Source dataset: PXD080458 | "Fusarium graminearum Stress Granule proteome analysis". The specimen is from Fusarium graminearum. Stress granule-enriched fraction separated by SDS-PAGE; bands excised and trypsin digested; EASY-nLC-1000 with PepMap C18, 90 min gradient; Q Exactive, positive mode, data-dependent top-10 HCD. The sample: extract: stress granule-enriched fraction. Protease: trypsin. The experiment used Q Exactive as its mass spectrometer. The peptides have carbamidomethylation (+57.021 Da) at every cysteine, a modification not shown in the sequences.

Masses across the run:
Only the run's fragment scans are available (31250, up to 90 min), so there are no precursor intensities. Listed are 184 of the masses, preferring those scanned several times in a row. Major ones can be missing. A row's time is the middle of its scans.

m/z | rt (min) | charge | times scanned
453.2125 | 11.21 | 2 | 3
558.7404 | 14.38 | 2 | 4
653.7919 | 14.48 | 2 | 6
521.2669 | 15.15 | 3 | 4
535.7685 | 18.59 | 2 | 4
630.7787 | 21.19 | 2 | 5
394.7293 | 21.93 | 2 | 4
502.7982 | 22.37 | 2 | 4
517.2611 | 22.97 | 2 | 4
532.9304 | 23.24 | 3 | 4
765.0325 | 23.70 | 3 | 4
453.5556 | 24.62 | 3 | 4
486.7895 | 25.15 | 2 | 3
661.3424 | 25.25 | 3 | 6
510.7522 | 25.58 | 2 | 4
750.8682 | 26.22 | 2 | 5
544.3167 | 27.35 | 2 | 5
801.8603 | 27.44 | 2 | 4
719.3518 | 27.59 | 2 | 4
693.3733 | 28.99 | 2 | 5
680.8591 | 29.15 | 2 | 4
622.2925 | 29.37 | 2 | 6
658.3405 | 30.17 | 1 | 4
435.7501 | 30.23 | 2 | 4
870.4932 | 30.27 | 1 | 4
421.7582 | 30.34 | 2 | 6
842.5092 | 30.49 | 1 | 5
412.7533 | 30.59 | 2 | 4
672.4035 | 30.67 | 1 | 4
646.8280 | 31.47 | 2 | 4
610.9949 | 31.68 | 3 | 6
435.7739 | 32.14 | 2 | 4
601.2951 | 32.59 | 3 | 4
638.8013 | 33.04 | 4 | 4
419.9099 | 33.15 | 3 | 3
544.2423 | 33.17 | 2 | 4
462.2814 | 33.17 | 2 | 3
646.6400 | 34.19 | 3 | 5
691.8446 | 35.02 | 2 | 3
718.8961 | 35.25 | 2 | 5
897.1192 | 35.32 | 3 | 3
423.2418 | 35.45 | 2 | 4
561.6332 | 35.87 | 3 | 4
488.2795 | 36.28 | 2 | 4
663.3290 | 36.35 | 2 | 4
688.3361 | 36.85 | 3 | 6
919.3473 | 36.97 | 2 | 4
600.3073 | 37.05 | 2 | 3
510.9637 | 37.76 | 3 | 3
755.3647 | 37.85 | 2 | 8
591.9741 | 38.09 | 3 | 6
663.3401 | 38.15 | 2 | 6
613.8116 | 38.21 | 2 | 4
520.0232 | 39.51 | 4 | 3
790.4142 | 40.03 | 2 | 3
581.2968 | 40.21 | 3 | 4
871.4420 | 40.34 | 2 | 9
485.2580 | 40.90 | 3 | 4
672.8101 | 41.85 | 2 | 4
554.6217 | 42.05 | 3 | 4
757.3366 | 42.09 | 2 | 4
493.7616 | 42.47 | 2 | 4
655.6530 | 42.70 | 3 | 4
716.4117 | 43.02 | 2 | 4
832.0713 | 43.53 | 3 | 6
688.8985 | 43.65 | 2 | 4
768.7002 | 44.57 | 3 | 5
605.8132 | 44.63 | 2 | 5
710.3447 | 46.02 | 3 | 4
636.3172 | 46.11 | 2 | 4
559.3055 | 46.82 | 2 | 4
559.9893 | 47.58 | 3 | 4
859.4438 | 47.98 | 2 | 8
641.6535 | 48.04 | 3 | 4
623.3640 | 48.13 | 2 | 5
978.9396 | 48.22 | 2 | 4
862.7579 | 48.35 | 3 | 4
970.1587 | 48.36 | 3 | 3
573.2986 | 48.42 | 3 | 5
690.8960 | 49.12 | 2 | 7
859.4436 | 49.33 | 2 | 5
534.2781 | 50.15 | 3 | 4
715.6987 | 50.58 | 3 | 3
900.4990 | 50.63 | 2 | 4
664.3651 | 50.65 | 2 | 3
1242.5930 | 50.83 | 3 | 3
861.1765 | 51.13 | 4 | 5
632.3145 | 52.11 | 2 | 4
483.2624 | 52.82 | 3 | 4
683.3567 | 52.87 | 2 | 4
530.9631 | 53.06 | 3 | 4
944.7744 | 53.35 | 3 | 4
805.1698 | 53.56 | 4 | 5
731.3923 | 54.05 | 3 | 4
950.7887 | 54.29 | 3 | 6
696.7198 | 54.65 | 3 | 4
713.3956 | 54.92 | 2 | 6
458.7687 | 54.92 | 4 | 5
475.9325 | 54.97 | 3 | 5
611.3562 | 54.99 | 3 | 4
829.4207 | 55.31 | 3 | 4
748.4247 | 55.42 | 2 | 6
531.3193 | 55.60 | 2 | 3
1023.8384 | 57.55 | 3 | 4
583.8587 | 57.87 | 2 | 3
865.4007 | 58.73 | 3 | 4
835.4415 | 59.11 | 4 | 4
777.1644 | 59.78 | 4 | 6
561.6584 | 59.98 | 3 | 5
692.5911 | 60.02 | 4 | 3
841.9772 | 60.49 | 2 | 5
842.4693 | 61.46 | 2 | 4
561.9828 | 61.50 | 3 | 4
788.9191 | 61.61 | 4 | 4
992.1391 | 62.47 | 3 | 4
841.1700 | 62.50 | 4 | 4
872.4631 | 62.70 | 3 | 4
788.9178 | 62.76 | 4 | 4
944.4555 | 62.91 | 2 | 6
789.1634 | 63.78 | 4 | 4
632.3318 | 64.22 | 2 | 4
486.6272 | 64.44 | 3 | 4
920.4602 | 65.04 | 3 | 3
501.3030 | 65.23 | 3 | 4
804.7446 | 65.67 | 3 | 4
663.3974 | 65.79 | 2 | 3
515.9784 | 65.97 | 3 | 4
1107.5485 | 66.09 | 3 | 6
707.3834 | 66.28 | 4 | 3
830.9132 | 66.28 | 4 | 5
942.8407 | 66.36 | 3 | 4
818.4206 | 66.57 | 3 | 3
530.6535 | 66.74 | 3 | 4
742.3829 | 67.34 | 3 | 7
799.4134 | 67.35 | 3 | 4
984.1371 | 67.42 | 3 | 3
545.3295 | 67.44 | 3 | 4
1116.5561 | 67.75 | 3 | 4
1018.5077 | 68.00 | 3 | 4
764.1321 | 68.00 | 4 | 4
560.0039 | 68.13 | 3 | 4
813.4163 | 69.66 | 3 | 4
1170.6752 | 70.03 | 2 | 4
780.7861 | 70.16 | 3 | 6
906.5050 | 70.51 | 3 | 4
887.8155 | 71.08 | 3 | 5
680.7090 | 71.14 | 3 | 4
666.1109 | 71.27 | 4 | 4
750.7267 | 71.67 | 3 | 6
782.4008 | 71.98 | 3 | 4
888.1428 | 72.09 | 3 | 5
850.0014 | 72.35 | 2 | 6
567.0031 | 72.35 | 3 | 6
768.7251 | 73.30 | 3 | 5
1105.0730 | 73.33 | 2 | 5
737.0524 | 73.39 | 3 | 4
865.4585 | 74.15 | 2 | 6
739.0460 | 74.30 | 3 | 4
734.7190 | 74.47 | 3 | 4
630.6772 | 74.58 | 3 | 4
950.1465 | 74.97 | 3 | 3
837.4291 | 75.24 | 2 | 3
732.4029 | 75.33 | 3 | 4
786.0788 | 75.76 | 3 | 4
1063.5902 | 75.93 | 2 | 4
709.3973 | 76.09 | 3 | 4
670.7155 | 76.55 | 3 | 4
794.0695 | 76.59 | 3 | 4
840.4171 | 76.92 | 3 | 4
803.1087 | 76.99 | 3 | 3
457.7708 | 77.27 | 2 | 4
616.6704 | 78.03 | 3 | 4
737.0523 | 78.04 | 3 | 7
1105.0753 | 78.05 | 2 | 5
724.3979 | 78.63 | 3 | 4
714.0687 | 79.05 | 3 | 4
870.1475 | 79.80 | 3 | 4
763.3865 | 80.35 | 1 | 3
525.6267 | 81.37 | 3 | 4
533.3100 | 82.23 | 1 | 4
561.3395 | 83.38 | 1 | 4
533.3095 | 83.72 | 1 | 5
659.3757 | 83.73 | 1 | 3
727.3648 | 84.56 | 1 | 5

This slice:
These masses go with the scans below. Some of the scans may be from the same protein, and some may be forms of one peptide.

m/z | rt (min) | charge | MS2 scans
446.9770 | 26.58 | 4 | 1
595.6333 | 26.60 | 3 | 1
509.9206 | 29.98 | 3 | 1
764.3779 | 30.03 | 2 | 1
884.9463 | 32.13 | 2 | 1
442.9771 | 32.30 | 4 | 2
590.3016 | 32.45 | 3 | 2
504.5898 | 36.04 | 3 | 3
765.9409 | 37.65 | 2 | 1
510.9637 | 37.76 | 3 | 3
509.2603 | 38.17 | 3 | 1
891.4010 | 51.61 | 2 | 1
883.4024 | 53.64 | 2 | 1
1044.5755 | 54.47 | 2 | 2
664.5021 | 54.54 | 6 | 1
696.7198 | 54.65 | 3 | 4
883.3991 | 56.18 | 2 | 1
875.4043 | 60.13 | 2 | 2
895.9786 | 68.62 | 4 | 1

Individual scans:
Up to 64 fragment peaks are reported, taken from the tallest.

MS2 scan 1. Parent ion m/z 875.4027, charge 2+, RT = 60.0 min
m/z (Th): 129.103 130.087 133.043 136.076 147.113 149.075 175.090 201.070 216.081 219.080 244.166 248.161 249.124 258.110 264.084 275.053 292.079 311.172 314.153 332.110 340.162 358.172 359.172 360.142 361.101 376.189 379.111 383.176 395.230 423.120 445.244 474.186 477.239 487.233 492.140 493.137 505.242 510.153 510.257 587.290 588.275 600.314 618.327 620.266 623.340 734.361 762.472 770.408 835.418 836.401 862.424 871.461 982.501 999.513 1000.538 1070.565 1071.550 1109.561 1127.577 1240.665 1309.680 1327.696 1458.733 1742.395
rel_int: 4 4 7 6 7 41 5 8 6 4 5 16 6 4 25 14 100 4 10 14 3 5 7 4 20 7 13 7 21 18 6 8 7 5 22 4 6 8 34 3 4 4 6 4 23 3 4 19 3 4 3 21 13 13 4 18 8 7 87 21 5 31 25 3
Assigned peaks: y1 +K = 147.113, y2 +T = 248.161, y3 +F = 395.230, y4 +D = 510.257, y5 +I = 623.340, y6 +F = 770.408, y7 +T = 871.461, y8 +Q = 999.513, y9 +A = 1070.565, y10 +G = 1127.577, y11 +L = 1240.665, y12 +S = 1327.696, y13 +M = 1458.733, b2 +MC = 292.079, b3 +M = 423.120, b4 +S = 510.153, y1-H2O = 129.103, y1-NH3 = 130.087, y8-NH3 = 982.501, y10-H2O = 1109.561, y12-H2O = 1309.680, b4-H2O = 492.140, a2 = 264.084, internal MS-H2O = 201.070, internal MS = 219.080, internal TF = 249.124, internal GAQT = 358.172, internal CMS-H2O = 361.101, internal FID = 376.189, internal CMS = 379.111, internal TFID = 477.239, Imm-C(cam) = 133.043
Peptide: MCMSLGAQTFIDFTK
Confidence: 99%

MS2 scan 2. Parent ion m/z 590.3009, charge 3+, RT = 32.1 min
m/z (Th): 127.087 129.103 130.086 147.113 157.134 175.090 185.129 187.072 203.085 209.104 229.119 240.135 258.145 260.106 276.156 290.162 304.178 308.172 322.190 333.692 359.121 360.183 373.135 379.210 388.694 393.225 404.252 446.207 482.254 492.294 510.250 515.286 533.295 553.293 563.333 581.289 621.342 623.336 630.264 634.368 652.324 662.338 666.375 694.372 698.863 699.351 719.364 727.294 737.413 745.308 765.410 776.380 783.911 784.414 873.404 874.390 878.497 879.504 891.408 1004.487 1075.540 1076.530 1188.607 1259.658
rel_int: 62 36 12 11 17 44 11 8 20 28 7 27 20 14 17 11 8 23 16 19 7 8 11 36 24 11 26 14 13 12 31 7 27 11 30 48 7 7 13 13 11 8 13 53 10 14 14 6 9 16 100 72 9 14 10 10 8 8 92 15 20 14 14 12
Assigned peaks: y1 +K = 147.113, y2 +E = 276.156, y3 +K = 404.252, y4 +E = 533.295, y5 +E = 662.338, y6 +G = 719.364, y6(2+) = 360.183, y7 +G = 776.380, y7(2+) = 388.694, y8 +D = 891.408, y8(2+) = 446.207, y9 +I = 1004.487, y10 +A = 1075.540, y11 +I = 1188.607, y12 +A = 1259.658, y13(2+) +H = 698.863, y15(2+) +GI = 783.911, b2 +AM = 203.085, b3 +G = 260.106, b5 +IH = 510.250, b6 +A = 581.289, b7 +I = 694.372, b8 +A = 765.410, b9 +I = 878.497, y1-H2O = 129.103, y1-NH3 = 130.086, y2-H2O = 258.145, y4-H2O = 515.286, y8-H2O = 873.404, y8-NH3 = 874.390, a2 = 175.090, a5 = 482.254, a6 = 553.293, a7 = 666.375, a8 = 737.413, internal AI-CO = 157.134, internal AI = 185.129, internal GE = 187.072, internal HA = 209.104, internal ID = 229.119, internal GIH = 308.172, internal IHA = 322.190, internal DGGE = 359.121, internal GGEE = 373.135, internal GIHA = 379.210, internal HAIA = 393.225, y15(2+) 13C = 784.414, b9 13C = 879.504
Peptide: AMGIHAIAIDGGEEKEK
Confidence: 99%

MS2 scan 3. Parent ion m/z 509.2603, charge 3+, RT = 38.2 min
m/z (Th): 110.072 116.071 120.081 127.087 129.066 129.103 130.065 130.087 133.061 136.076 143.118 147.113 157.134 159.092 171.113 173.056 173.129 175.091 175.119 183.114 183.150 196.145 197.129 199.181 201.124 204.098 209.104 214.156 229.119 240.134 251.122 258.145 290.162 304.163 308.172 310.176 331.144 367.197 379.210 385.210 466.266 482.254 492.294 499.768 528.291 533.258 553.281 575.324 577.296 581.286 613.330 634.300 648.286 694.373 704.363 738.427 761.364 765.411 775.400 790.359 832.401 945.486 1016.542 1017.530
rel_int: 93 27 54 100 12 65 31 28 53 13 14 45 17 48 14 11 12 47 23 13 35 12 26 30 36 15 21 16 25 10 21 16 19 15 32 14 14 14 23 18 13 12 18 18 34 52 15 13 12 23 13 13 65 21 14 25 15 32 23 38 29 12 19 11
Compared with scan 2, this peptide measures about 243.12 Da lighter. Shared peaks include scan 2's b6, b7, b8 and y1. Moved by the same mass: scan 2's y7 to 533.258 (y5 here), y8 to 648.286 (y6 here), y9 to 761.364 (y7 here), y10 to 832.401 (y8 here), y11 to 945.486 (y9 here).
Assigned peaks: y1 +K = 147.113, y5 = 533.258, y6 +D = 648.286, y7 +I = 761.364, y8 +A = 832.401, y9 +I = 945.486, y10 +A = 1016.542, y11(2+) +H = 577.296, b6 = 581.286, b7 +I = 694.373, b8 +A = 765.411, y1-H2O = 129.103, y1-NH3 = 130.087, y2-H2O = 258.145, y10-H2O(2+) = 499.768, a2 = 175.091, internal GIH = 308.172, internal GIHA = 379.210, Imm-H = 110.072
Peptide: AMGIHAIAIDGGE[Methyl]EK
Confidence: 80%
Lower-ranked matches: AMGIHAIAIDGGEE[Methyl]K - 5%; something unlisted - 15%

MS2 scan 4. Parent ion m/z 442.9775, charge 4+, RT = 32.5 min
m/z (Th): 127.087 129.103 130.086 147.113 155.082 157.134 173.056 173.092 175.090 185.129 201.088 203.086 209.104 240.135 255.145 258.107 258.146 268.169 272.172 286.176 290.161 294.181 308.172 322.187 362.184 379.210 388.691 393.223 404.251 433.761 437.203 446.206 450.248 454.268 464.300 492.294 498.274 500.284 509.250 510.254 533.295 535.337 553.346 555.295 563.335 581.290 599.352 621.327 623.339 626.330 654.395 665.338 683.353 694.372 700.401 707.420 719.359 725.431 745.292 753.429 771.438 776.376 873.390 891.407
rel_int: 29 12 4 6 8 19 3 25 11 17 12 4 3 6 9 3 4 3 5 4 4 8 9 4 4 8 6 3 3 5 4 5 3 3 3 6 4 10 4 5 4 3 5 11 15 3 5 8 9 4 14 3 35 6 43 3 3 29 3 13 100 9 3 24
Same neutral mass as scan 2, at another charge and at about the same time. The peaks in common include scan 2's y1, y3, y4, y6, y7, y7(2+), y8 and y8(2+).
Assigned peaks: y1 +K = 147.113, y3 +KE = 404.251, y4 +E = 533.295, y6 +GE = 719.359, y7 +G = 776.376, y7(2+) = 388.691, y8 +D = 891.407, y8(2+) = 446.206, b2 +AM = 203.086, b5 +GIH = 510.254, b6 +A = 581.290, b7 +I = 694.372, y1-H2O = 129.103, y1-NH3 = 130.086, y2-H2O = 258.146, y8-H2O = 873.390, y8-H2O(2+) = 437.203, y12-H2O(2+) = 621.327, a2 = 175.090
Peptide: AMGIHAIAIDGGEEKEK
Confidence: 99%

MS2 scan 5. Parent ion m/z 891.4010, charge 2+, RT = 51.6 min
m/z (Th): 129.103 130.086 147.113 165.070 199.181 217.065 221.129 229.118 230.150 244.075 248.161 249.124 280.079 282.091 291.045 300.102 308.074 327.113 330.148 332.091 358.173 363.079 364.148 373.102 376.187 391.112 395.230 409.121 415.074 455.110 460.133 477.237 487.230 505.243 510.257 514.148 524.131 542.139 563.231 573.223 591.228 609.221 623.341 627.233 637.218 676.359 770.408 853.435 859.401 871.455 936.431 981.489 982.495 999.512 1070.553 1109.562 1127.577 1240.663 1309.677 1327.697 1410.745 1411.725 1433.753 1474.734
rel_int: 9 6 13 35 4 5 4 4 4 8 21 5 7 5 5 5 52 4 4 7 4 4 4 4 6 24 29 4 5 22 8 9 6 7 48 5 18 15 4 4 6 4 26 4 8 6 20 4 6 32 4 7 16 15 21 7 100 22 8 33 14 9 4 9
Against scan 1, the neutral mass is about 32.00 Da heavier. Shared peaks include scan 1's y5, y6, y7, y8, y9, y10, y11 and y12. Moved by the same mass: scan 1's b3 to 455.110, b4 to 542.139.
Assigned peaks: y1 +K = 147.113, y2 +T = 248.161, y3 +F = 395.230, y4 +D = 510.257, y5 +I = 623.341, y6 +F = 770.408, y7 +T = 871.455, y8 +Q = 999.512, y9 +A = 1070.553, y10 +G = 1127.577, y11 +L = 1240.663, y12 +S = 1327.697, y13 +M[Oxidation] = 1474.734, b2 +M[Oxidation]C = 308.074, b3 +M[Oxidation] = 455.110, b4 +S = 542.139, y1-H2O = 129.103, y1-NH3 = 130.086, y2-H2O = 230.150, y8-NH3 = 982.495, y10-H2O = 1109.562, y12-H2O = 1309.677, b2-CH4SO = 244.075, b3-CH4SO = 391.112, b4-H2O = 524.131, b5-CH4SO = 591.228, b5-H2O = 637.218, a2 = 280.079, a4 = 514.148, prec-CH4SO(2+) = 859.401, internal TF-CO = 221.129, internal ID = 229.118, internal TF = 249.124, internal GAQT = 358.173, internal DFT = 364.148, internal FID = 376.187, internal TFID = 477.237
Peptide: M[Oxidation]CM[Oxidation]SLGAQTFIDFTK
Confidence: 99%

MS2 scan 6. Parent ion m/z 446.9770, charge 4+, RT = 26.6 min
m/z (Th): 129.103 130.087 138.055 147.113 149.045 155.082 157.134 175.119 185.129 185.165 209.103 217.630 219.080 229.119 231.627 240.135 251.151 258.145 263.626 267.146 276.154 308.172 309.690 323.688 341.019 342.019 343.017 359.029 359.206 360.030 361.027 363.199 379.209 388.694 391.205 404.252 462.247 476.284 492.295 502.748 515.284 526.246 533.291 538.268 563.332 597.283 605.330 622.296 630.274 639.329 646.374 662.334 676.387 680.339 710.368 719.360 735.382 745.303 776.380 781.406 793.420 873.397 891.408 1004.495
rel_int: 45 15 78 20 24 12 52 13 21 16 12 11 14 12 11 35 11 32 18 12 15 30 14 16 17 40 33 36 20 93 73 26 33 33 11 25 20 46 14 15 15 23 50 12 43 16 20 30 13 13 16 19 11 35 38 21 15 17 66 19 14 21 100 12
Compared with scan 4, this peptide measures about 16.00 Da heavier. Recurring here: that scan's y1, y3, y4, y6, y7, y7(2+) and y8. Moved by the same mass: scan 4's b2 to 219.080, b5 to 526.246, b6 to 597.283, b7 to 710.368.
Assigned peaks: y1 +K = 147.113, y2 +E = 276.154, y3 +K = 404.252, y4 +E = 533.291, y5 +E = 662.334, y6 +G = 719.360, y7 +G = 776.380, y7(2+) = 388.694, y8 +D = 891.408, y9 +I = 1004.495, y9(2+) = 502.748, y10(2+) +A = 538.268, b2 +AM[Oxidation] = 219.080, b5 +GIH = 526.246, b5(2+) = 263.626, b6 +A = 597.283, b7 +I = 710.368, b8 +A = 781.406, b8(2+) = 391.205, y1-H2O = 129.103, y1-NH3 = 130.087, y2-H2O = 258.145, y4-H2O = 515.284, y8-H2O = 873.397, b2-CH4SO = 155.082, b5-CH4SO = 462.247, internal GIH = 308.172, internal GIHA = 379.209
Peptide: AM[Oxidation]GIHAIAIDGGEEKEK
Confidence: 99%

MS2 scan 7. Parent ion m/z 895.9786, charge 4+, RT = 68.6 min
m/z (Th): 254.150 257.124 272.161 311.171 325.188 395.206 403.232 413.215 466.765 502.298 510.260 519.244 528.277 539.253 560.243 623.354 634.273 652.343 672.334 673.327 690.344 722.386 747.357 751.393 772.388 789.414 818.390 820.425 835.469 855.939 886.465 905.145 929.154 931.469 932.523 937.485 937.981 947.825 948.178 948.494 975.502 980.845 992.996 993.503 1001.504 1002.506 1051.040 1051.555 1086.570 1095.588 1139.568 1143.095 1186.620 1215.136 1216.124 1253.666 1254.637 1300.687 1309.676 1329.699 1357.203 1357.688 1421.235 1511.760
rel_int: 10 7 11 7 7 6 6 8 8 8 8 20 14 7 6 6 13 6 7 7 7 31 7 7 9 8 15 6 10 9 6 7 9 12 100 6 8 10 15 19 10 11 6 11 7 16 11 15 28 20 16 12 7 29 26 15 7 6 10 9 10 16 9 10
Assigned peaks: y5 = 519.244, y6 +D = 634.273, y7 +I = 747.357, y8 +A = 818.390, y9 +I = 931.469, y10 +A = 1002.506, y11 +H = 1139.568, y13 +GI = 1309.676, y15 +AM = 1511.760, y16(2+) +K = 820.425, y17(2+) +A = 855.939, y18(2+) +Y = 937.485, y19(2+) +Q = 1001.504, y20(2+) +V = 1051.040, y21(2+) +A = 1086.570, y22(2+) +I = 1143.095, y23(2+) +S = 1186.620, y24(2+) +G = 1215.136, y28(2+) = 1357.203, y28(3+) = 905.145, y30(2+) +GA = 1421.235, y30(3+) = 947.825, y31(3+) +V = 980.845, b3 +AGQ = 257.124, b6 +SLA = 528.277, y19-NH3(2+) = 992.996, b6-H2O = 510.260, b7-H2O = 623.354, internal SLA-H2O = 254.150, internal SLA = 272.161, y18(2+) 13C = 937.981, y19-NH3(2+) 13C = 993.503
Peptide: AGQSLAIVGAGGGLGSIAVQYAKAMGIHAIAIDGGEEK
Confidence: 99%
Another precursor seems to contribute: EGLYNLVWEDSQGTYPIGYVLDR/3 at m/z 896.44, with y3 = 403.232, y4 = 502.298, b6 = 690.344, y6 = 722.386, b7 = 789.414, y7 = 835.469, y8 = 932.523, y9 = 1095.588

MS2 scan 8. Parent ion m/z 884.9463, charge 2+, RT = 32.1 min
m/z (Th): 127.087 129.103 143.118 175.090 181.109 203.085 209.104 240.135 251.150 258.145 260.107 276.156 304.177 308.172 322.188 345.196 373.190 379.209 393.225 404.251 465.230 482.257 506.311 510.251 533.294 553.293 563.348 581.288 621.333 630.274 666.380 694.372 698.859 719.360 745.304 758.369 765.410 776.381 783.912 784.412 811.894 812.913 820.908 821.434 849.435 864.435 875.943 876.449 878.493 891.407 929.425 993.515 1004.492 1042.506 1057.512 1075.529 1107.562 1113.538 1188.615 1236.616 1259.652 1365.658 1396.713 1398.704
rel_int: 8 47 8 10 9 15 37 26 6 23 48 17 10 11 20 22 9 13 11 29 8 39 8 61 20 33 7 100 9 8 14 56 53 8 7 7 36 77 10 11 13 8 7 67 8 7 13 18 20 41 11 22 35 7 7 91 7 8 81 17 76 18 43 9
Same neutral mass as scan 2, at another charge and at about the same time. Shared peaks include scan 2's y7, y8, y9, y10, y11, y12, y13(2+) and y15(2+).
Assigned peaks: y2 +EK = 276.156, y3 +K = 404.251, y4 +E = 533.294, y6 +GE = 719.360, y7 +G = 776.381, y8 +D = 891.407, y9 +I = 1004.492, y10 +A = 1075.529, y11 +I = 1188.615, y12 +A = 1259.652, y13 +H = 1396.713, y13(2+) = 698.859, y15(2+) +GI = 783.912, y16(2+) +M = 849.435, b2 +AM = 203.085, b3 +G = 260.107, b4 +I = 373.190, b5 +H = 510.251, b6 +A = 581.288, b7 +I = 694.372, b8 +A = 765.410, b9 +I = 878.493, b10 +D = 993.515, b12 +GG = 1107.562, b13 +E = 1236.616, b14 +E = 1365.658, b16(2+) +KE = 811.894, y1-H2O = 129.103, y2-H2O = 258.145, y7-H2O = 758.369, y10-H2O = 1057.512, a2 = 175.090, a4 = 345.196, a5 = 482.257, a6 = 553.293, a7 = 666.380, prec-H2O(2+) = 875.943, internal HA-CO = 181.109, internal HA = 209.104, internal IH = 251.150, internal GIH = 308.172, internal IHA = 322.188, internal GIHA = 379.209, internal HAIA = 393.225, y15(2+) 13C = 784.412, prec-H2O(2+) 13C = 876.449
Peptide: AMGIHAIAIDGGEEKEK
Confidence: 99%

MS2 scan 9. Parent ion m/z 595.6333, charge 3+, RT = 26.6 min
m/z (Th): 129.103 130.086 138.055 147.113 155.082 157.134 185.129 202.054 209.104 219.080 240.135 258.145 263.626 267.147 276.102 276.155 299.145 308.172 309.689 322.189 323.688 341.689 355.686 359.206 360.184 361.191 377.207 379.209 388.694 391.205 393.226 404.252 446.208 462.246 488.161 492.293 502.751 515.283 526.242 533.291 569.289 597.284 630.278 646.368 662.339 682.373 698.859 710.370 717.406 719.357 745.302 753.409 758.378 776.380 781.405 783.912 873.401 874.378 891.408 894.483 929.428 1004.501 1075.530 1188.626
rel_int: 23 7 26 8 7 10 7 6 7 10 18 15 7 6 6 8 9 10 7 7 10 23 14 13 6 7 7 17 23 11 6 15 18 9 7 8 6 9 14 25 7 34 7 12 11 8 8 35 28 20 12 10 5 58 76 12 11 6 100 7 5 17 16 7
Same neutral mass as scan 6, in a different charge state and at about the same time. The peaks in common include that scan's y4, y5, y6, y7, y7(2+), y8, y9 and y9(2+).
Assigned peaks: y1 +K = 147.113, y2 +E = 276.155, y3 +K = 404.252, y4 +E = 533.291, y5 +E = 662.339, y6 +G = 719.357, y6(2+) = 360.184, y7 +G = 776.380, y7(2+) = 388.694, y8 +D = 891.408, y8(2+) = 446.208, y9 +I = 1004.501, y9(2+) = 502.751, y10 +A = 1075.530, y11 +I = 1188.626, y13(2+) +HA = 698.859, y15(2+) +GI = 783.912, b2 +AM[Oxidation] = 219.080, b3 +G = 276.102, b5 +IH = 526.242, b5(2+) = 263.626, b6 +A = 597.284, b6(2+) = 299.145, b7 +I = 710.370, b7(2+) = 355.686, b8 +A = 781.405, b8(2+) = 391.205, b9 +I = 894.483, y1-H2O = 129.103, y1-NH3 = 130.086, y2-H2O = 258.145, y4-H2O = 515.283, y7-H2O = 758.378, y8-H2O = 873.401, y8-NH3 = 874.378, b2-CH4SO = 155.082, b5-CH4SO = 462.246, b7-CH4SO = 646.368, b8-CH4SO = 717.406, a6 = 569.289, a7 = 682.373, a8 = 753.409, internal AI-CO = 157.134, internal AI = 185.129, internal HA = 209.104, internal GIH = 308.172, internal IHA = 322.189, internal GIHA = 379.209, internal HAIA = 393.226
Peptide: AM[Oxidation]GIHAIAIDGGEEKEK
Confidence: 99%

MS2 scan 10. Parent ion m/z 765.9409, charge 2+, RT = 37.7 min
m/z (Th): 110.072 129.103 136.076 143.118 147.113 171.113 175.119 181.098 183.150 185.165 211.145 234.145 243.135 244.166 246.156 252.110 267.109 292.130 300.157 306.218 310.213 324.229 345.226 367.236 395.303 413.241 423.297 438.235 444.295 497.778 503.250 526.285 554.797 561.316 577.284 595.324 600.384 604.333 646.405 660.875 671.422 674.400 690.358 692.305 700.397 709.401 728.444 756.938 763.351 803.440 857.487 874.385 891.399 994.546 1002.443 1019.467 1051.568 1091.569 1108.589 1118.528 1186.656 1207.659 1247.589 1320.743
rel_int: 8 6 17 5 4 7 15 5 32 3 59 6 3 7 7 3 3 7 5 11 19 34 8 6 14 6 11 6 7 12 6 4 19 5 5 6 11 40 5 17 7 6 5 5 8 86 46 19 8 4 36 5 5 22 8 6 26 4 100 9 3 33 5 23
Assigned peaks: y1 +R = 175.119, y2 +A = 246.156, y3 +V = 345.226, y4 +V = 444.295, y6 +GV = 600.384, y7 +A = 671.422, y8 +G = 728.444, y9 +E = 857.487, y10 +H = 994.546, y10(2+) = 497.778, y11 +G = 1051.568, y11(2+) = 526.285, y12 +G = 1108.589, y12(2+) = 554.797, y13 +V = 1207.659, y13(2+) = 604.333, y14 +L = 1320.743, y14(2+) = 660.875, y15(2+) +P = 709.401, b2 +LP = 211.145, b3 +L = 324.229, b4 +V = 423.297, b7 +GGH = 674.400, b8 +E = 803.440, b13 = 1186.656, y12-NH3 = 1091.569, y13-H2O(2+) = 595.324, y15-H2O(2+) = 700.397, b3-H2O = 306.218, a2 = 183.150, a4 = 395.303, a7 = 646.405, prec-H2O(2+) = 756.938, internal VA-CO = 143.118, internal VA = 171.113, internal GGH = 252.110, internal HE = 267.109, internal PLV = 310.213, internal PLVG = 367.236, internal PLVGGH = 561.316, Imm-H = 110.072
Peptide: LPLVGGHEGAGVVVAR
Confidence: 99%

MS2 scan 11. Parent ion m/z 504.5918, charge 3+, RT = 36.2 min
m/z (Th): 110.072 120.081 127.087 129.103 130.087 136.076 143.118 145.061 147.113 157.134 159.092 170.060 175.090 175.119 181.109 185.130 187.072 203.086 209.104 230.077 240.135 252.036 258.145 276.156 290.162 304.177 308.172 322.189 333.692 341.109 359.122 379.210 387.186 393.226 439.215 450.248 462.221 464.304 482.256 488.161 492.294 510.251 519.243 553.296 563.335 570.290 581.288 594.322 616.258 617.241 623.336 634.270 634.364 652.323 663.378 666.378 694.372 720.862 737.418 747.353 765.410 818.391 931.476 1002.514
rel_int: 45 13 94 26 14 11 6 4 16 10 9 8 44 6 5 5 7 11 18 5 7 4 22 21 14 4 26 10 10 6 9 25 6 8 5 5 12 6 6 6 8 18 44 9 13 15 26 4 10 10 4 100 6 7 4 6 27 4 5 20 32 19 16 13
Against scan 8, the neutral mass is about 257.12 Da lighter. Shared peaks include that scan's b2, b5, b6, b7, b8 and y2. Shifted by that mass: that scan's y8 to 634.270 (y6 here), y9 to 747.353 (y7 here), y10 to 818.391 (y8 here), y11 to 931.476 (y9 here), y12 to 1002.514 (y10 here).
Assigned peaks: y1 +K = 147.113, y2 +E = 276.156, y4 +GE = 462.221, y5 +G = 519.243, y6 +D = 634.270, y7 +I = 747.353, y8 +A = 818.391, y9 +I = 931.476, y10 +A = 1002.514, y11(2+) +H = 570.290, y14(2+) +MGI = 720.862, b2 +AM = 203.086, b5 +GIH = 510.251, b6 +A = 581.288, b7 +I = 694.372, b8 +A = 765.410, y1-H2O = 129.103, y1-NH3 = 130.087, y2-H2O = 258.145, y3-H2O = 387.186, y6-H2O = 616.258, y6-NH3 = 617.241, a2 = 175.090, a5 = 482.256, a6 = 553.296, a7 = 666.378, a8 = 737.418, internal AI-CO = 157.134, internal HA-CO = 181.109, internal AI = 185.130, internal GE = 187.072, internal HA = 209.104, internal DGG = 230.077, internal GIH = 308.172, internal IHA = 322.189, internal DGGE = 359.122, internal GIHA = 379.210, internal HAIA = 393.226, internal MGIH = 439.215, Imm-H = 110.072
Peptide: AMGIHAIAIDGGEEK
Confidence: 90%

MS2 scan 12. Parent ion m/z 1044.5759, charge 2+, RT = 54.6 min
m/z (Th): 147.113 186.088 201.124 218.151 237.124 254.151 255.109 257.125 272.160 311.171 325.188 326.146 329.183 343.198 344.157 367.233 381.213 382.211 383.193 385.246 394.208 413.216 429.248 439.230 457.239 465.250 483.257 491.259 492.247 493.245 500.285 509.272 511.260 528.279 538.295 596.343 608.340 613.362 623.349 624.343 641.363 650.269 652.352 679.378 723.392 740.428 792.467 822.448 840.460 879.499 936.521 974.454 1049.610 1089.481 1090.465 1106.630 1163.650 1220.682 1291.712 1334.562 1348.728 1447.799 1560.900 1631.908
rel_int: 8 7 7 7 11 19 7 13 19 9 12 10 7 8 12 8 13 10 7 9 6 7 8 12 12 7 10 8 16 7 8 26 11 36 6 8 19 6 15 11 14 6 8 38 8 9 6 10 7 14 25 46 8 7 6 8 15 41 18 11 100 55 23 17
Assigned peaks: y1 +K = 147.113, y2 +A = 218.151, y3 +Y = 381.213, y4 +Q = 509.272, y5 +V = 608.340, y6 +A = 679.378, y7 +I = 792.467, y8 +S = 879.499, y9 +G = 936.521, y10 +L = 1049.610, y11 +G = 1106.630, y12 +G = 1163.650, y13 +G = 1220.682, y14 +A = 1291.712, y15 +G = 1348.728, y16 +V = 1447.799, y17 +I = 1560.900, y18 +A = 1631.908, b3 +AGQ = 257.125, b4 +S = 344.157, b5 +L = 457.239, b6 +A = 528.279, b7 +I = 641.363, b8 +V = 740.428, y2-NH3 = 201.124, y4-H2O = 491.259, y4-NH3 = 492.247, b4-H2O = 326.146, b5-H2O = 439.230, b6-NH3 = 511.260, b7-H2O = 623.349, b7-NH3 = 624.343, b8-NH3 = 723.392, a5 = 429.248, a6 = 500.285, internal GQ = 186.088, internal SLA-H2O = 254.151, internal SLA = 272.160, internal QSL-H2O = 311.171, internal QSL = 329.183, internal SLAI = 385.246
Peptide: AGQSLAIVGAGGGLGSIAVQYAK
Confidence: 99%

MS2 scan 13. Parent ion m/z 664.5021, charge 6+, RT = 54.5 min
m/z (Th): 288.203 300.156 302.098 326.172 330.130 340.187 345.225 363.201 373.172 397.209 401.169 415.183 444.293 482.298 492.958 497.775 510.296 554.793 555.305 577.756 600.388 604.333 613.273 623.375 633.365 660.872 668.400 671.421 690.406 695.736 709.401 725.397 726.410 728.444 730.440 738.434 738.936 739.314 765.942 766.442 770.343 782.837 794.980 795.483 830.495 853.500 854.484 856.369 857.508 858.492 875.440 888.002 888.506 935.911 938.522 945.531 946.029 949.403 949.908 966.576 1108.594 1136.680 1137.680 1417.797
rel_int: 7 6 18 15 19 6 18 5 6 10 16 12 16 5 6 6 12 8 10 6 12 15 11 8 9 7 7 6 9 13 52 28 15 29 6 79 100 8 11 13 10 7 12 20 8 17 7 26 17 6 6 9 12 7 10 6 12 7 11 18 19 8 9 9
Relative to scan 10, this peptide measures about 2451.10 Da heavier. Recurring here: scan 10's y7, y8, y10(2+), y12, y12(2+), y13(2+), y14(2+) and y15(2+).
Assigned peaks: y3 +VAR = 345.225, y4 +V = 444.293, y6 +GV = 600.388, y7 +A = 671.421, y8 +G = 728.444, y10(2+) +HE = 497.775, y12 +GG = 1108.594, y12(2+) = 554.793, y13(2+) +V = 604.333, y14(2+) +L = 660.872, y15 +P = 1417.797, y15(2+) = 709.401, y16(2+) +L = 765.942, y21(3+) = 695.736, b10(2+) = 577.756, b11(2+) +A = 613.273, b13(2+) +WQ = 770.343, b15(2+) +GD = 856.369, b16(2+) +W = 949.403, internal PLD = 326.172, internal PLDTKL = 668.400, y16(2+) 13C = 766.442, b16(2+) 13C = 949.908
Peptide: FSGVCHTDLHAWQGDWPLDTKLPLVGGHEGAGVVVAR
Confidence: 90%
Another precursor seems to contribute: VDDALPLEGIIKPNPELR/3 at m/z 663.70, with y2 = 288.203, b3 = 330.130, b4 = 401.169, y6 = 725.397, y8 = 966.576, y10 = 1136.680

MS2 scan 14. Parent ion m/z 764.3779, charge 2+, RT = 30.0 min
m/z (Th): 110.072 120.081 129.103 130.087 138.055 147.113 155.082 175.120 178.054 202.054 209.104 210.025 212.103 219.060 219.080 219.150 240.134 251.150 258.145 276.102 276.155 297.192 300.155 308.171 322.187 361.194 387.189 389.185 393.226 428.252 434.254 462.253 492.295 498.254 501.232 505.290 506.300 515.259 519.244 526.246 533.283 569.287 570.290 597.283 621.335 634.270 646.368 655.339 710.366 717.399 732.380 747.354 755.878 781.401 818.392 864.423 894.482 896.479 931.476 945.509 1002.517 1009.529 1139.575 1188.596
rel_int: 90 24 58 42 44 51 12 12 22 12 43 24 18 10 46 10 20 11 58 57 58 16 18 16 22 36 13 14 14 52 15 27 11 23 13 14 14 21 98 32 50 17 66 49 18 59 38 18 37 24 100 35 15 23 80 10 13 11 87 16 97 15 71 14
Compared with scan 11, this peptide measures about 15.99 Da heavier. Recurring here: scan 11's y2, y5, y6, y7, y8, y9, y10 and y11(2+). Shifted by that mass: scan 11's b2 to 219.080, b5 to 526.246, b6 to 597.283, b7 to 710.366, b8 to 781.401.
Assigned peaks: y1 +K = 147.113, y2 +E = 276.155, y5 +GGE = 519.244, y6 +D = 634.270, y7 +I = 747.354, y8 +A = 818.392, y9 +I = 931.476, y10 +A = 1002.517, y11 +H = 1139.575, y11(2+) = 570.290, y13(2+) +GI = 655.339, b2 +AM[Oxidation] = 219.080, b3 +G = 276.102, b4 +I = 389.185, b5 +H = 526.246, b6 +A = 597.283, b7 +I = 710.366, b8 +A = 781.401, b9 +I = 894.482, b10 +D = 1009.529, y1-H2O = 129.103, y1-NH3 = 130.087, y2-H2O = 258.145, y3-H2O = 387.189, y5-H2O = 501.232, b2-CH4SO = 155.082, b3-CH4SO = 212.103, b6-CH4SO = 533.283, b7-CH4SO = 646.368, b13-CH4SO = 1188.596, a4 = 361.194, a5 = 498.254, a6 = 569.287, prec-CH4SO(2+) = 732.380, internal HA = 209.104, internal IH = 251.150, internal AID = 300.155, internal GIH = 308.171, internal IHA = 322.187, internal HAIA = 393.226, Imm-H = 110.072
Peptide: AM[Oxidation]GIHAIAIDGGEEK
Confidence: 99%

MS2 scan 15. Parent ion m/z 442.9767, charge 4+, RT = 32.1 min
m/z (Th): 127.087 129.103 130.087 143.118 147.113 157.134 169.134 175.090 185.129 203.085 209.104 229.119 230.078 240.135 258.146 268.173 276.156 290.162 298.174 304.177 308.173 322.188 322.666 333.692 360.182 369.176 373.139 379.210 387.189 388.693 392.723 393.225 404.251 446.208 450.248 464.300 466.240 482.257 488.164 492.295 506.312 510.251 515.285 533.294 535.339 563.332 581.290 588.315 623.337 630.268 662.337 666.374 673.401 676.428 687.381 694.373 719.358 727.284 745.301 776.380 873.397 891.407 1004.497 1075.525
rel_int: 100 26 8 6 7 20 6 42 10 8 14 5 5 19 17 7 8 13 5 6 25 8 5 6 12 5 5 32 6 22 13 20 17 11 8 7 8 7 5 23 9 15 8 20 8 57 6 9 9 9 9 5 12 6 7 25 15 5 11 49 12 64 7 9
Same neutral mass as scan 8, at another charge and at about the same time. The peaks in common include that scan's y2, y3, y4, y6, y7, y8, y9 and y10.
Assigned peaks: y1 +K = 147.113, y2 +E = 276.156, y3 +K = 404.251, y4 +E = 533.294, y5 +E = 662.337, y6 +G = 719.358, y6(2+) = 360.182, y7 +G = 776.380, y7(2+) = 388.693, y8 +D = 891.407, y8(2+) = 446.208, y9 +I = 1004.497, y10 +A = 1075.525, y13(3+) +HAI = 466.240, b2 +AM = 203.085, b5 +GIH = 510.251, b6 +A = 581.290, b7 +I = 694.373, y1-H2O = 129.103, y1-NH3 = 130.087, y2-H2O = 258.146, y4-H2O = 515.285, y5-H2O(2+) = 322.666, y8-H2O = 873.397, a2 = 175.090, a5 = 482.257, a7 = 666.374, internal AI-CO = 157.134, internal AI = 185.129, internal HA = 209.104, internal ID = 229.119, internal DGG = 230.078, internal GIH = 308.173, internal IHA = 322.188, internal EEK-H2O = 369.176, internal GGEE = 373.139, internal GIHA = 379.210, internal EEK = 387.189, internal HAIA = 393.225
Peptide: AMGIHAIAIDGGEEKEK
Confidence: 99%

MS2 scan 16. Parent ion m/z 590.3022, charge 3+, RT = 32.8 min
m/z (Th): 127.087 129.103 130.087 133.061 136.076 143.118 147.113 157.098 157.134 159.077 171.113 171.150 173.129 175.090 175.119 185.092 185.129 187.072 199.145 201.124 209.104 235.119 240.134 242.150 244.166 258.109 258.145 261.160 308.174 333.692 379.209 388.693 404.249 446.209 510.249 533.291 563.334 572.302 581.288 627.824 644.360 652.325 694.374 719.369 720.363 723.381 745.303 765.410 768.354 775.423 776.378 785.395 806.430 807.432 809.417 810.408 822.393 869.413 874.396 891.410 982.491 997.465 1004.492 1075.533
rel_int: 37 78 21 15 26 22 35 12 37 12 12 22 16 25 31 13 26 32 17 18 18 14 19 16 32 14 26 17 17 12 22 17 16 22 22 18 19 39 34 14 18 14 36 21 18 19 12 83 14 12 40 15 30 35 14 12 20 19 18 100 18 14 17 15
The same neutral mass as scan 4, in a different charge state and at about the same time. Recurring here: that scan's y1, y3, y4, y6, y7, y7(2+), y8 and y8(2+).
Assigned peaks: y1 +K = 147.113, y3 +KE = 404.249, y4 +E = 533.291, y6 +GE = 719.369, y7 +G = 776.378, y7(2+) = 388.693, y8 +D = 891.410, y8(2+) = 446.209, y9 +I = 1004.492, y10 +A = 1075.533, b5 = 510.249, b6 +A = 581.288, b7 +I = 694.374, b8 +A = 765.410, y1-H2O = 129.103, y1-NH3 = 130.087, y2-H2O = 258.145, a2 = 175.090, internal GIH = 308.174, internal GIHA = 379.209
Peptide: AMGIHAIAIDGGEEKEK
Confidence: 99%

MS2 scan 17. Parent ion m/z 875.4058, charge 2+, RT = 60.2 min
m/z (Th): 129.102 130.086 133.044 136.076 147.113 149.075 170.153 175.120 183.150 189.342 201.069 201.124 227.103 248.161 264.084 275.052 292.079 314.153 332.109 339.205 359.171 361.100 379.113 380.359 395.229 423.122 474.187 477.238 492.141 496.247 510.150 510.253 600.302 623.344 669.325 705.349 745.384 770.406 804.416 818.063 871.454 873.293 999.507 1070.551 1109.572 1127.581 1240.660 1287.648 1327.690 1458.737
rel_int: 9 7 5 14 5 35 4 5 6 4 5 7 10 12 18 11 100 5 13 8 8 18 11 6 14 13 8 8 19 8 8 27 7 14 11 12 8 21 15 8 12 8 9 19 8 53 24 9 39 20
Same precursor as scan 1 and at about the same time. Shared peaks include scan 1's y6, y7, y8, y9, y10, y11, y12 and y13.
Assigned peaks: y1 +K = 147.113, y2 +T = 248.161, y3 +F = 395.229, y4 +D = 510.253, y5 +I = 623.344, y6 +F = 770.406, y7 +T = 871.454, y8 +Q = 999.507, y9 +A = 1070.551, y10 +G = 1127.581, y11 +L = 1240.660, y12 +S = 1327.690, y13 +M = 1458.737, b2 +MC = 292.079, b3 +M = 423.122, b4 +S = 510.150, y1-H2O = 129.102, y1-NH3 = 130.086, y10-H2O = 1109.572, b4-H2O = 492.141, a2 = 264.084, internal SL = 201.124, internal CMS-H2O = 361.100, internal CMS = 379.113, internal TFID = 477.238, Imm-C(cam) = 133.044
Peptide: MCMSLGAQTFIDFTK
Confidence: 99%

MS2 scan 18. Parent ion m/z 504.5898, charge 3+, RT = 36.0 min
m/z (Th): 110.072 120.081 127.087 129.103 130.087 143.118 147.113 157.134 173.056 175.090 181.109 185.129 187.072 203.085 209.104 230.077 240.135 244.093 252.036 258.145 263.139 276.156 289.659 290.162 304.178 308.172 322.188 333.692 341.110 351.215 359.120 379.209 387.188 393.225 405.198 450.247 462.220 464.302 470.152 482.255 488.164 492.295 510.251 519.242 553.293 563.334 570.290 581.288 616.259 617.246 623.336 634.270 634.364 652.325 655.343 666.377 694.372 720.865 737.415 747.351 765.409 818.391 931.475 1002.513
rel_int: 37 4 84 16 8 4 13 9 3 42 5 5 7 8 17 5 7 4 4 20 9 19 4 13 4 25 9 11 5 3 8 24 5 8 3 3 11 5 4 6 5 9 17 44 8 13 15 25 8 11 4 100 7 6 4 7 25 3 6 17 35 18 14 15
Same precursor as scan 11 and at about the same time. Recurring here: scan 11's y5, y6, y7, y8, y9, y10, y11(2+) and y14(2+).
Assigned peaks: y1 +K = 147.113, y2 +E = 276.156, y3 +E = 405.198, y4 +G = 462.220, y5 +G = 519.242, y6 +D = 634.270, y7 +I = 747.351, y8 +A = 818.391, y9 +I = 931.475, y10 +A = 1002.513, y11(2+) +H = 570.290, y13(2+) +GI = 655.343, y14(2+) +M = 720.865, b2 +AM = 203.085, b5 +GIH = 510.251, b6 +A = 581.288, b7 +I = 694.372, b8 +A = 765.409, y1-H2O = 129.103, y1-NH3 = 130.087, y2-H2O = 258.145, y3-H2O = 387.188, y6-H2O = 616.259, y6-NH3 = 617.246, a2 = 175.090, a5 = 482.255, a6 = 553.293, a7 = 666.377, a8 = 737.415, internal AI-CO = 157.134, internal DG = 173.056, internal HA-CO = 181.109, internal AI = 185.129, internal GE = 187.072, internal HA = 209.104, internal DGG = 230.077, internal GGE = 244.093, internal GIH = 308.172, internal IHA = 322.188, internal DGGE = 359.120, internal GIHA = 379.209, internal HAIA = 393.225, Imm-H = 110.072
Peptide: AMGIHAIAIDGGEEK
Confidence: 99%

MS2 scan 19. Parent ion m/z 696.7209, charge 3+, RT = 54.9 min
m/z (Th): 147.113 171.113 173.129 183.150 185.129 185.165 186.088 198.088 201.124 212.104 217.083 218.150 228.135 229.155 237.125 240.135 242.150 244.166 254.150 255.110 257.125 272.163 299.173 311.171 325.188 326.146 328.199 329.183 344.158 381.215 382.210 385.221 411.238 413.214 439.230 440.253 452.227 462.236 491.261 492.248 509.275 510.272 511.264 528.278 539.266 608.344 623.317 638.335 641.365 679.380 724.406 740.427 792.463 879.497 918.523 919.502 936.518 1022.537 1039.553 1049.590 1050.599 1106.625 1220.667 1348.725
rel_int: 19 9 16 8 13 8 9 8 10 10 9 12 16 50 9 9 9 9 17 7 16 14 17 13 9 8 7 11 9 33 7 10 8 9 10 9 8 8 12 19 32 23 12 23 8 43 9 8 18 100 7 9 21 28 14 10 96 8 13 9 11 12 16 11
The same neutral mass as scan 12, at another charge and at about the same time. Recurring here: scan 12's y5, y6, y7, y8, y9, y11, y13 and y15.
Assigned peaks: y1 +K = 147.113, y2 +A = 218.150, y3 +Y = 381.215, y4 +Q = 509.275, y5 +V = 608.344, y6 +A = 679.380, y7 +I = 792.463, y8 +S = 879.497, y8(2+) = 440.253, y9 +G = 936.518, y11 +GL = 1106.625, y13 +GG = 1220.667, y15 +GA = 1348.725, y16(2+) +V = 724.406, b3 +AGQ = 257.125, b4 +S = 344.158, b6 +LA = 528.278, b7 +I = 641.365, b8 +V = 740.427, b13 = 1039.553, y2-NH3 = 201.124, y4-H2O = 491.261, y4-NH3 = 492.248, b4-H2O = 326.146, b5-H2O = 439.230, b6-H2O = 510.272, b13-NH3 = 1022.537, internal GL = 171.113, internal LA = 185.129, internal GQ = 186.088, internal VQ = 228.135, internal SLA-H2O = 254.150, internal SLA = 272.163, internal AVQ = 299.173, internal QSL-H2O = 311.171, internal QSL = 329.183, internal AVQY = 462.236
Peptide: AGQSLAIVGAGGGLGSIAVQYAK
Confidence: 99%

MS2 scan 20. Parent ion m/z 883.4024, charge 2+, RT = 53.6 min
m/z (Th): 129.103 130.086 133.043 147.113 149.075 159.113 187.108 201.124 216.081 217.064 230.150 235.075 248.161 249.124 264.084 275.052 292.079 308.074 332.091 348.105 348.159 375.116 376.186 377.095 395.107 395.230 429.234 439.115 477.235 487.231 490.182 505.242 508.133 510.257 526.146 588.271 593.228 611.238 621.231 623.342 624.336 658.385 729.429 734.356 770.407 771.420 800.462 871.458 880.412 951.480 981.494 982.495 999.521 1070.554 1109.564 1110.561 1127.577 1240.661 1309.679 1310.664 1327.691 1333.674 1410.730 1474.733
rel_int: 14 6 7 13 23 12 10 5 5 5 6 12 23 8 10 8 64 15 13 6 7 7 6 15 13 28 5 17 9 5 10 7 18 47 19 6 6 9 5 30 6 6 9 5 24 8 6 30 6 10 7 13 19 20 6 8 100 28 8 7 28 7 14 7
Compared with scan 5, the neutral mass is about 16.00 Da lighter. Recurring here: that scan's y6, y7, y8, y9, y10, y11, y12 and y13. Shifted by that mass: that scan's b2 to 292.079, b3 to 439.115, b4 to 526.146.
Assigned peaks: y1 +K = 147.113, y2 +T = 248.161, y3 +F = 395.230, y4 +D = 510.257, y5 +I = 623.342, y6 +F = 770.407, y7 +T = 871.458, y8 +Q = 999.521, y9 +A = 1070.554, y10 +G = 1127.577, y11 +L = 1240.661, y12 +S = 1327.691, y13 +M[Oxidation] = 1474.733, b2 +MC = 292.079, b3 +M[Oxidation] = 439.115, b4 +S = 526.146, y1-H2O = 129.103, y1-NH3 = 130.086, y2-H2O = 230.150, y8-NH3 = 982.495, y10-H2O = 1109.564, y12-H2O = 1309.679, y12-NH3 = 1310.664, y13-CH4SO = 1410.730, b3-CH4SO = 375.116, b4-H2O = 508.133, a2 = 264.084, internal SL = 201.124, internal M[Oxidation]S-H2O = 217.064, internal M[Oxidation]S = 235.075, internal TF = 249.124, internal CM[Oxidation] = 308.074, internal M[Oxidation]SL = 348.159, internal FID = 376.186, internal CM[Oxidation]S-H2O = 377.095, internal CM[Oxidation]S = 395.107, internal TFID = 477.235, Imm-C(cam) = 133.043, y10-H2O 13C = 1110.561
Peptide: MCM[Oxidation]SLGAQTFIDFTK
Confidence: 98%

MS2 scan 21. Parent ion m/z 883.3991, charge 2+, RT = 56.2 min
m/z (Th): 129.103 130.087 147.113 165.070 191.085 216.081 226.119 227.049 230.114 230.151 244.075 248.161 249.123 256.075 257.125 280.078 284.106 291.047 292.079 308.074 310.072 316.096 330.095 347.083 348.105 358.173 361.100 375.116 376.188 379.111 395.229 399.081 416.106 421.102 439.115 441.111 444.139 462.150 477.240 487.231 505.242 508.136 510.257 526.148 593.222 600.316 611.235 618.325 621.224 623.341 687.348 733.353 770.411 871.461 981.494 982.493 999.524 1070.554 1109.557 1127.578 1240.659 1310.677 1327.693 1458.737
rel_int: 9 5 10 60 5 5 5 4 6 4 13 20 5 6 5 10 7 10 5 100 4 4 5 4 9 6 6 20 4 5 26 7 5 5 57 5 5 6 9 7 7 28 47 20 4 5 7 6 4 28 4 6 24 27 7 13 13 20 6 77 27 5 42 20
Same precursor as scan 20, but 3 min later. A modification may sit on another residue here, which would move the fragments between the two sites. The peaks in common include that scan's y5, y6, y7, y8, y9, y10, y11 and y12.
Assigned peaks: y1 +K = 147.113, y2 +T = 248.161, y3 +F = 395.229, y4 +D = 510.257, y5 +I = 623.341, y6 +F = 770.411, y7 +T = 871.461, y8 +Q = 999.524, y9 +A = 1070.554, y10 +G = 1127.578, y11 +L = 1240.659, y12 +S = 1327.693, y13 +M = 1458.737, b2 +M[Oxidation]C = 308.074, b3 +M = 439.115, b4 +S = 526.148, y1-H2O = 129.103, y1-NH3 = 130.087, y2-H2O = 230.151, y8-NH3 = 982.493, y10-H2O = 1109.557, y12-NH3 = 1310.677, b2-CH4SO = 244.075, b3-CH4SO = 375.116, b3-H2O = 421.102, b4-CH4SO = 462.150, b4-H2O = 508.136, b5-H2O = 621.224, a2 = 280.078, internal QT = 230.114, internal TF = 249.123, internal GAQ = 257.125, internal CM = 292.079, internal GAQT = 358.173, internal CMS-H2O = 361.100, internal FID = 376.188, internal CMS = 379.111
Peptide: M[Oxidation]CMSLGAQTFIDFTK
Confidence: 99%

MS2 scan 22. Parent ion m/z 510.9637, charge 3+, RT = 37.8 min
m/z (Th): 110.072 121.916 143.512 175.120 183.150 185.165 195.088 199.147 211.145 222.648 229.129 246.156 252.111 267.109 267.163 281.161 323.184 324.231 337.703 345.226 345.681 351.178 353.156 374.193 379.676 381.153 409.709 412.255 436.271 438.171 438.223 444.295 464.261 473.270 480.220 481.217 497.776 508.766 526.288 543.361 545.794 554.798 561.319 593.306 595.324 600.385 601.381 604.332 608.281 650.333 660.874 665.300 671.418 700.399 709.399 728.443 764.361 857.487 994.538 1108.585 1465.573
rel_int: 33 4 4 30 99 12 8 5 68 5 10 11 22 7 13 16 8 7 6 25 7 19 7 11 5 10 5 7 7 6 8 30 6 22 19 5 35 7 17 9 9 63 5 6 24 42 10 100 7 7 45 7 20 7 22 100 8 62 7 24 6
The same neutral mass as scan 10, at another charge and at about the same time. Shared peaks include that scan's y10, y10(2+), y11(2+), y12, y12(2+), y13(2+), y14(2+) and y15(2+).
Assigned peaks: y1 +R = 175.120, y2 +A = 246.156, y3 +V = 345.226, y4 +V = 444.295, y4(2+) = 222.648, y5 +V = 543.361, y6 +G = 600.385, y7 +A = 671.418, y8 +G = 728.443, y9 +E = 857.487, y10 +H = 994.538, y10(2+) = 497.776, y11(2+) +G = 526.288, y12 +G = 1108.585, y12(2+) = 554.798, y13(2+) +V = 604.332, y14(2+) +L = 660.874, y15(2+) +P = 709.399, y15(3+) = 473.270, b2 +LP = 211.145, b3 +L = 324.231, b7(2+) = 337.703, y2-NH3 = 229.129, y12-H2O(2+) = 545.794, y13-H2O(2+) = 595.324, y15-H2O(2+) = 700.399, a2 = 183.150, internal GH = 195.088, internal GGH = 252.111, internal HE = 267.109, internal VGGH = 351.178, internal GGHE = 381.153, internal PLVGGH = 561.319, Imm-H = 110.072
Peptide: LPLVGGHEGAGVVVAR
Confidence: 99%

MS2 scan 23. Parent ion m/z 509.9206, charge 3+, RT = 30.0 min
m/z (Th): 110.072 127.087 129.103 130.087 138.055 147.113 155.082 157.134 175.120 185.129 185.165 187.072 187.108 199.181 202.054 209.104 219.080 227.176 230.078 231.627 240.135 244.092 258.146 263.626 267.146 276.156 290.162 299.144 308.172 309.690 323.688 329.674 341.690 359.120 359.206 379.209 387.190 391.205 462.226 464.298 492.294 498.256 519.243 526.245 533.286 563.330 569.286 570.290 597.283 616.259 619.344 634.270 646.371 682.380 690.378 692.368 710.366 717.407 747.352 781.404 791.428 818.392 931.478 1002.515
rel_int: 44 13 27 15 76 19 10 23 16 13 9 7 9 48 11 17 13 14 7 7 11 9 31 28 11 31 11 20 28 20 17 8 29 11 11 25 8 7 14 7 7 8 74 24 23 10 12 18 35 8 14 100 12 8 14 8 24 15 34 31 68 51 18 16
Same neutral mass as scan 14, in a different charge state and at about the same time. Recurring here: scan 14's y2, y5, y6, y7, y8, y9, y10 and y11(2+).
Assigned peaks: y1 +K = 147.113, y2 +E = 276.156, y5 +GGE = 519.243, y6 +D = 634.270, y7 +I = 747.352, y8 +A = 818.392, y9 +I = 931.478, y10 +A = 1002.515, y11(2+) +H = 570.290, b2 +AM[Oxidation] = 219.080, b5 +GIH = 526.245, b5(2+) = 263.626, b6 +A = 597.283, b6(2+) = 299.144, b7 +I = 710.366, b8 +A = 781.404, b8(2+) = 391.205, y1-H2O = 129.103, y1-NH3 = 130.087, y2-H2O = 258.146, y3-H2O = 387.190, y6-H2O = 616.259, b2-CH4SO = 155.082, b6-CH4SO = 533.286, b7-CH4SO = 646.371, b8-CH4SO = 717.407, a6 = 569.286, internal AI-CO = 157.134, internal AI = 185.129, internal GE = 187.072, internal HA = 209.104, internal DGG = 230.078, internal GGE = 244.092, internal GIH = 308.172, internal DGGE = 359.120, internal GIHA = 379.209, Imm-H = 110.072
Peptide: AM[Oxidation]GIHAIAIDGGEEK
Confidence: 99%

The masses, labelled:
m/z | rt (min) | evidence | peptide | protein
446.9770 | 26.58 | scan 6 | AM[Oxidation]GIHAIAIDGGEEKEK | alcohol dehydrogenase (A0A2H3HJW1)
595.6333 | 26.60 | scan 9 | AM[Oxidation]GIHAIAIDGGEEKEK | alcohol dehydrogenase (A0A2H3HJW1)
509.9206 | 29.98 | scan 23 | AM[Oxidation]GIHAIAIDGGEEK | alcohol dehydrogenase (A0A2H3HJW1)
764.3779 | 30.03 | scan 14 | AM[Oxidation]GIHAIAIDGGEEK | alcohol dehydrogenase (A0A2H3HJW1)
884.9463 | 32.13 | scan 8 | AMGIHAIAIDGGEEKEK | alcohol dehydrogenase (A0A2H3HJW1)
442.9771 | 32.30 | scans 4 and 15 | AMGIHAIAIDGGEEKEK | alcohol dehydrogenase (A0A2H3HJW1)
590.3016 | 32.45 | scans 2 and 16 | AMGIHAIAIDGGEEKEK | alcohol dehydrogenase (A0A2H3HJW1)
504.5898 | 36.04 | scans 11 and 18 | AMGIHAIAIDGGEEK | alcohol dehydrogenase (A0A2H3HJW1)
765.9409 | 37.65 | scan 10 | LPLVGGHEGAGVVVAR | alcohol dehydrogenase (A0A2H3HJW1)
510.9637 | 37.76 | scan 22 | LPLVGGHEGAGVVVAR | alcohol dehydrogenase (A0A2H3HJW1)
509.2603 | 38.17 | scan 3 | AMGIHAIAIDGGE[Methyl]EK (site uncertain) | alcohol dehydrogenase (A0A2H3HJW1)
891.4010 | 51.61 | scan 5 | M[Oxidation]CM[Oxidation]SLGAQTFIDFTK | alcohol dehydrogenase (A0A2H3HJW1)
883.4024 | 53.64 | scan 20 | MCM[Oxidation]SLGAQTFIDFTK | alcohol dehydrogenase (A0A2H3HJW1)
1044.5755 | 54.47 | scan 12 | AGQSLAIVGAGGGLGSIAVQYAK | alcohol dehydrogenase (A0A2H3HJW1)
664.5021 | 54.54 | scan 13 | FSGVCHTDLHAWQGDWPLDTKLPLVGGHEGAGVVVAR | alcohol dehydrogenase (A0A2H3HJW1)
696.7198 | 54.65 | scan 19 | AGQSLAIVGAGGGLGSIAVQYAK | alcohol dehydrogenase (A0A2H3HJW1)
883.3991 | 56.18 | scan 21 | M[Oxidation]CMSLGAQTFIDFTK | alcohol dehydrogenase (A0A2H3HJW1)
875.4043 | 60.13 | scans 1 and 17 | MCMSLGAQTFIDFTK | alcohol dehydrogenase (A0A2H3HJW1)
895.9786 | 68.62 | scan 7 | AGQSLAIVGAGGGLGSIAVQYAKAMGIHAIAIDGGEEK | alcohol dehydrogenase (A0A2H3HJW1)

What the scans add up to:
- Scans 1, 2, 3, 4, 5, 6, 7, 8, 9, 10, 11, 12, 13, 14, 15, 16, 17, 18, 19, 20, 21, 22 and 23: 7 peptides of alcohol dehydrogenase (FUG_LOCUS474722, A0A2H3HJW1, Gibberella zeae). These scans cover residues 43-79 and 173-227 of its 353 residues.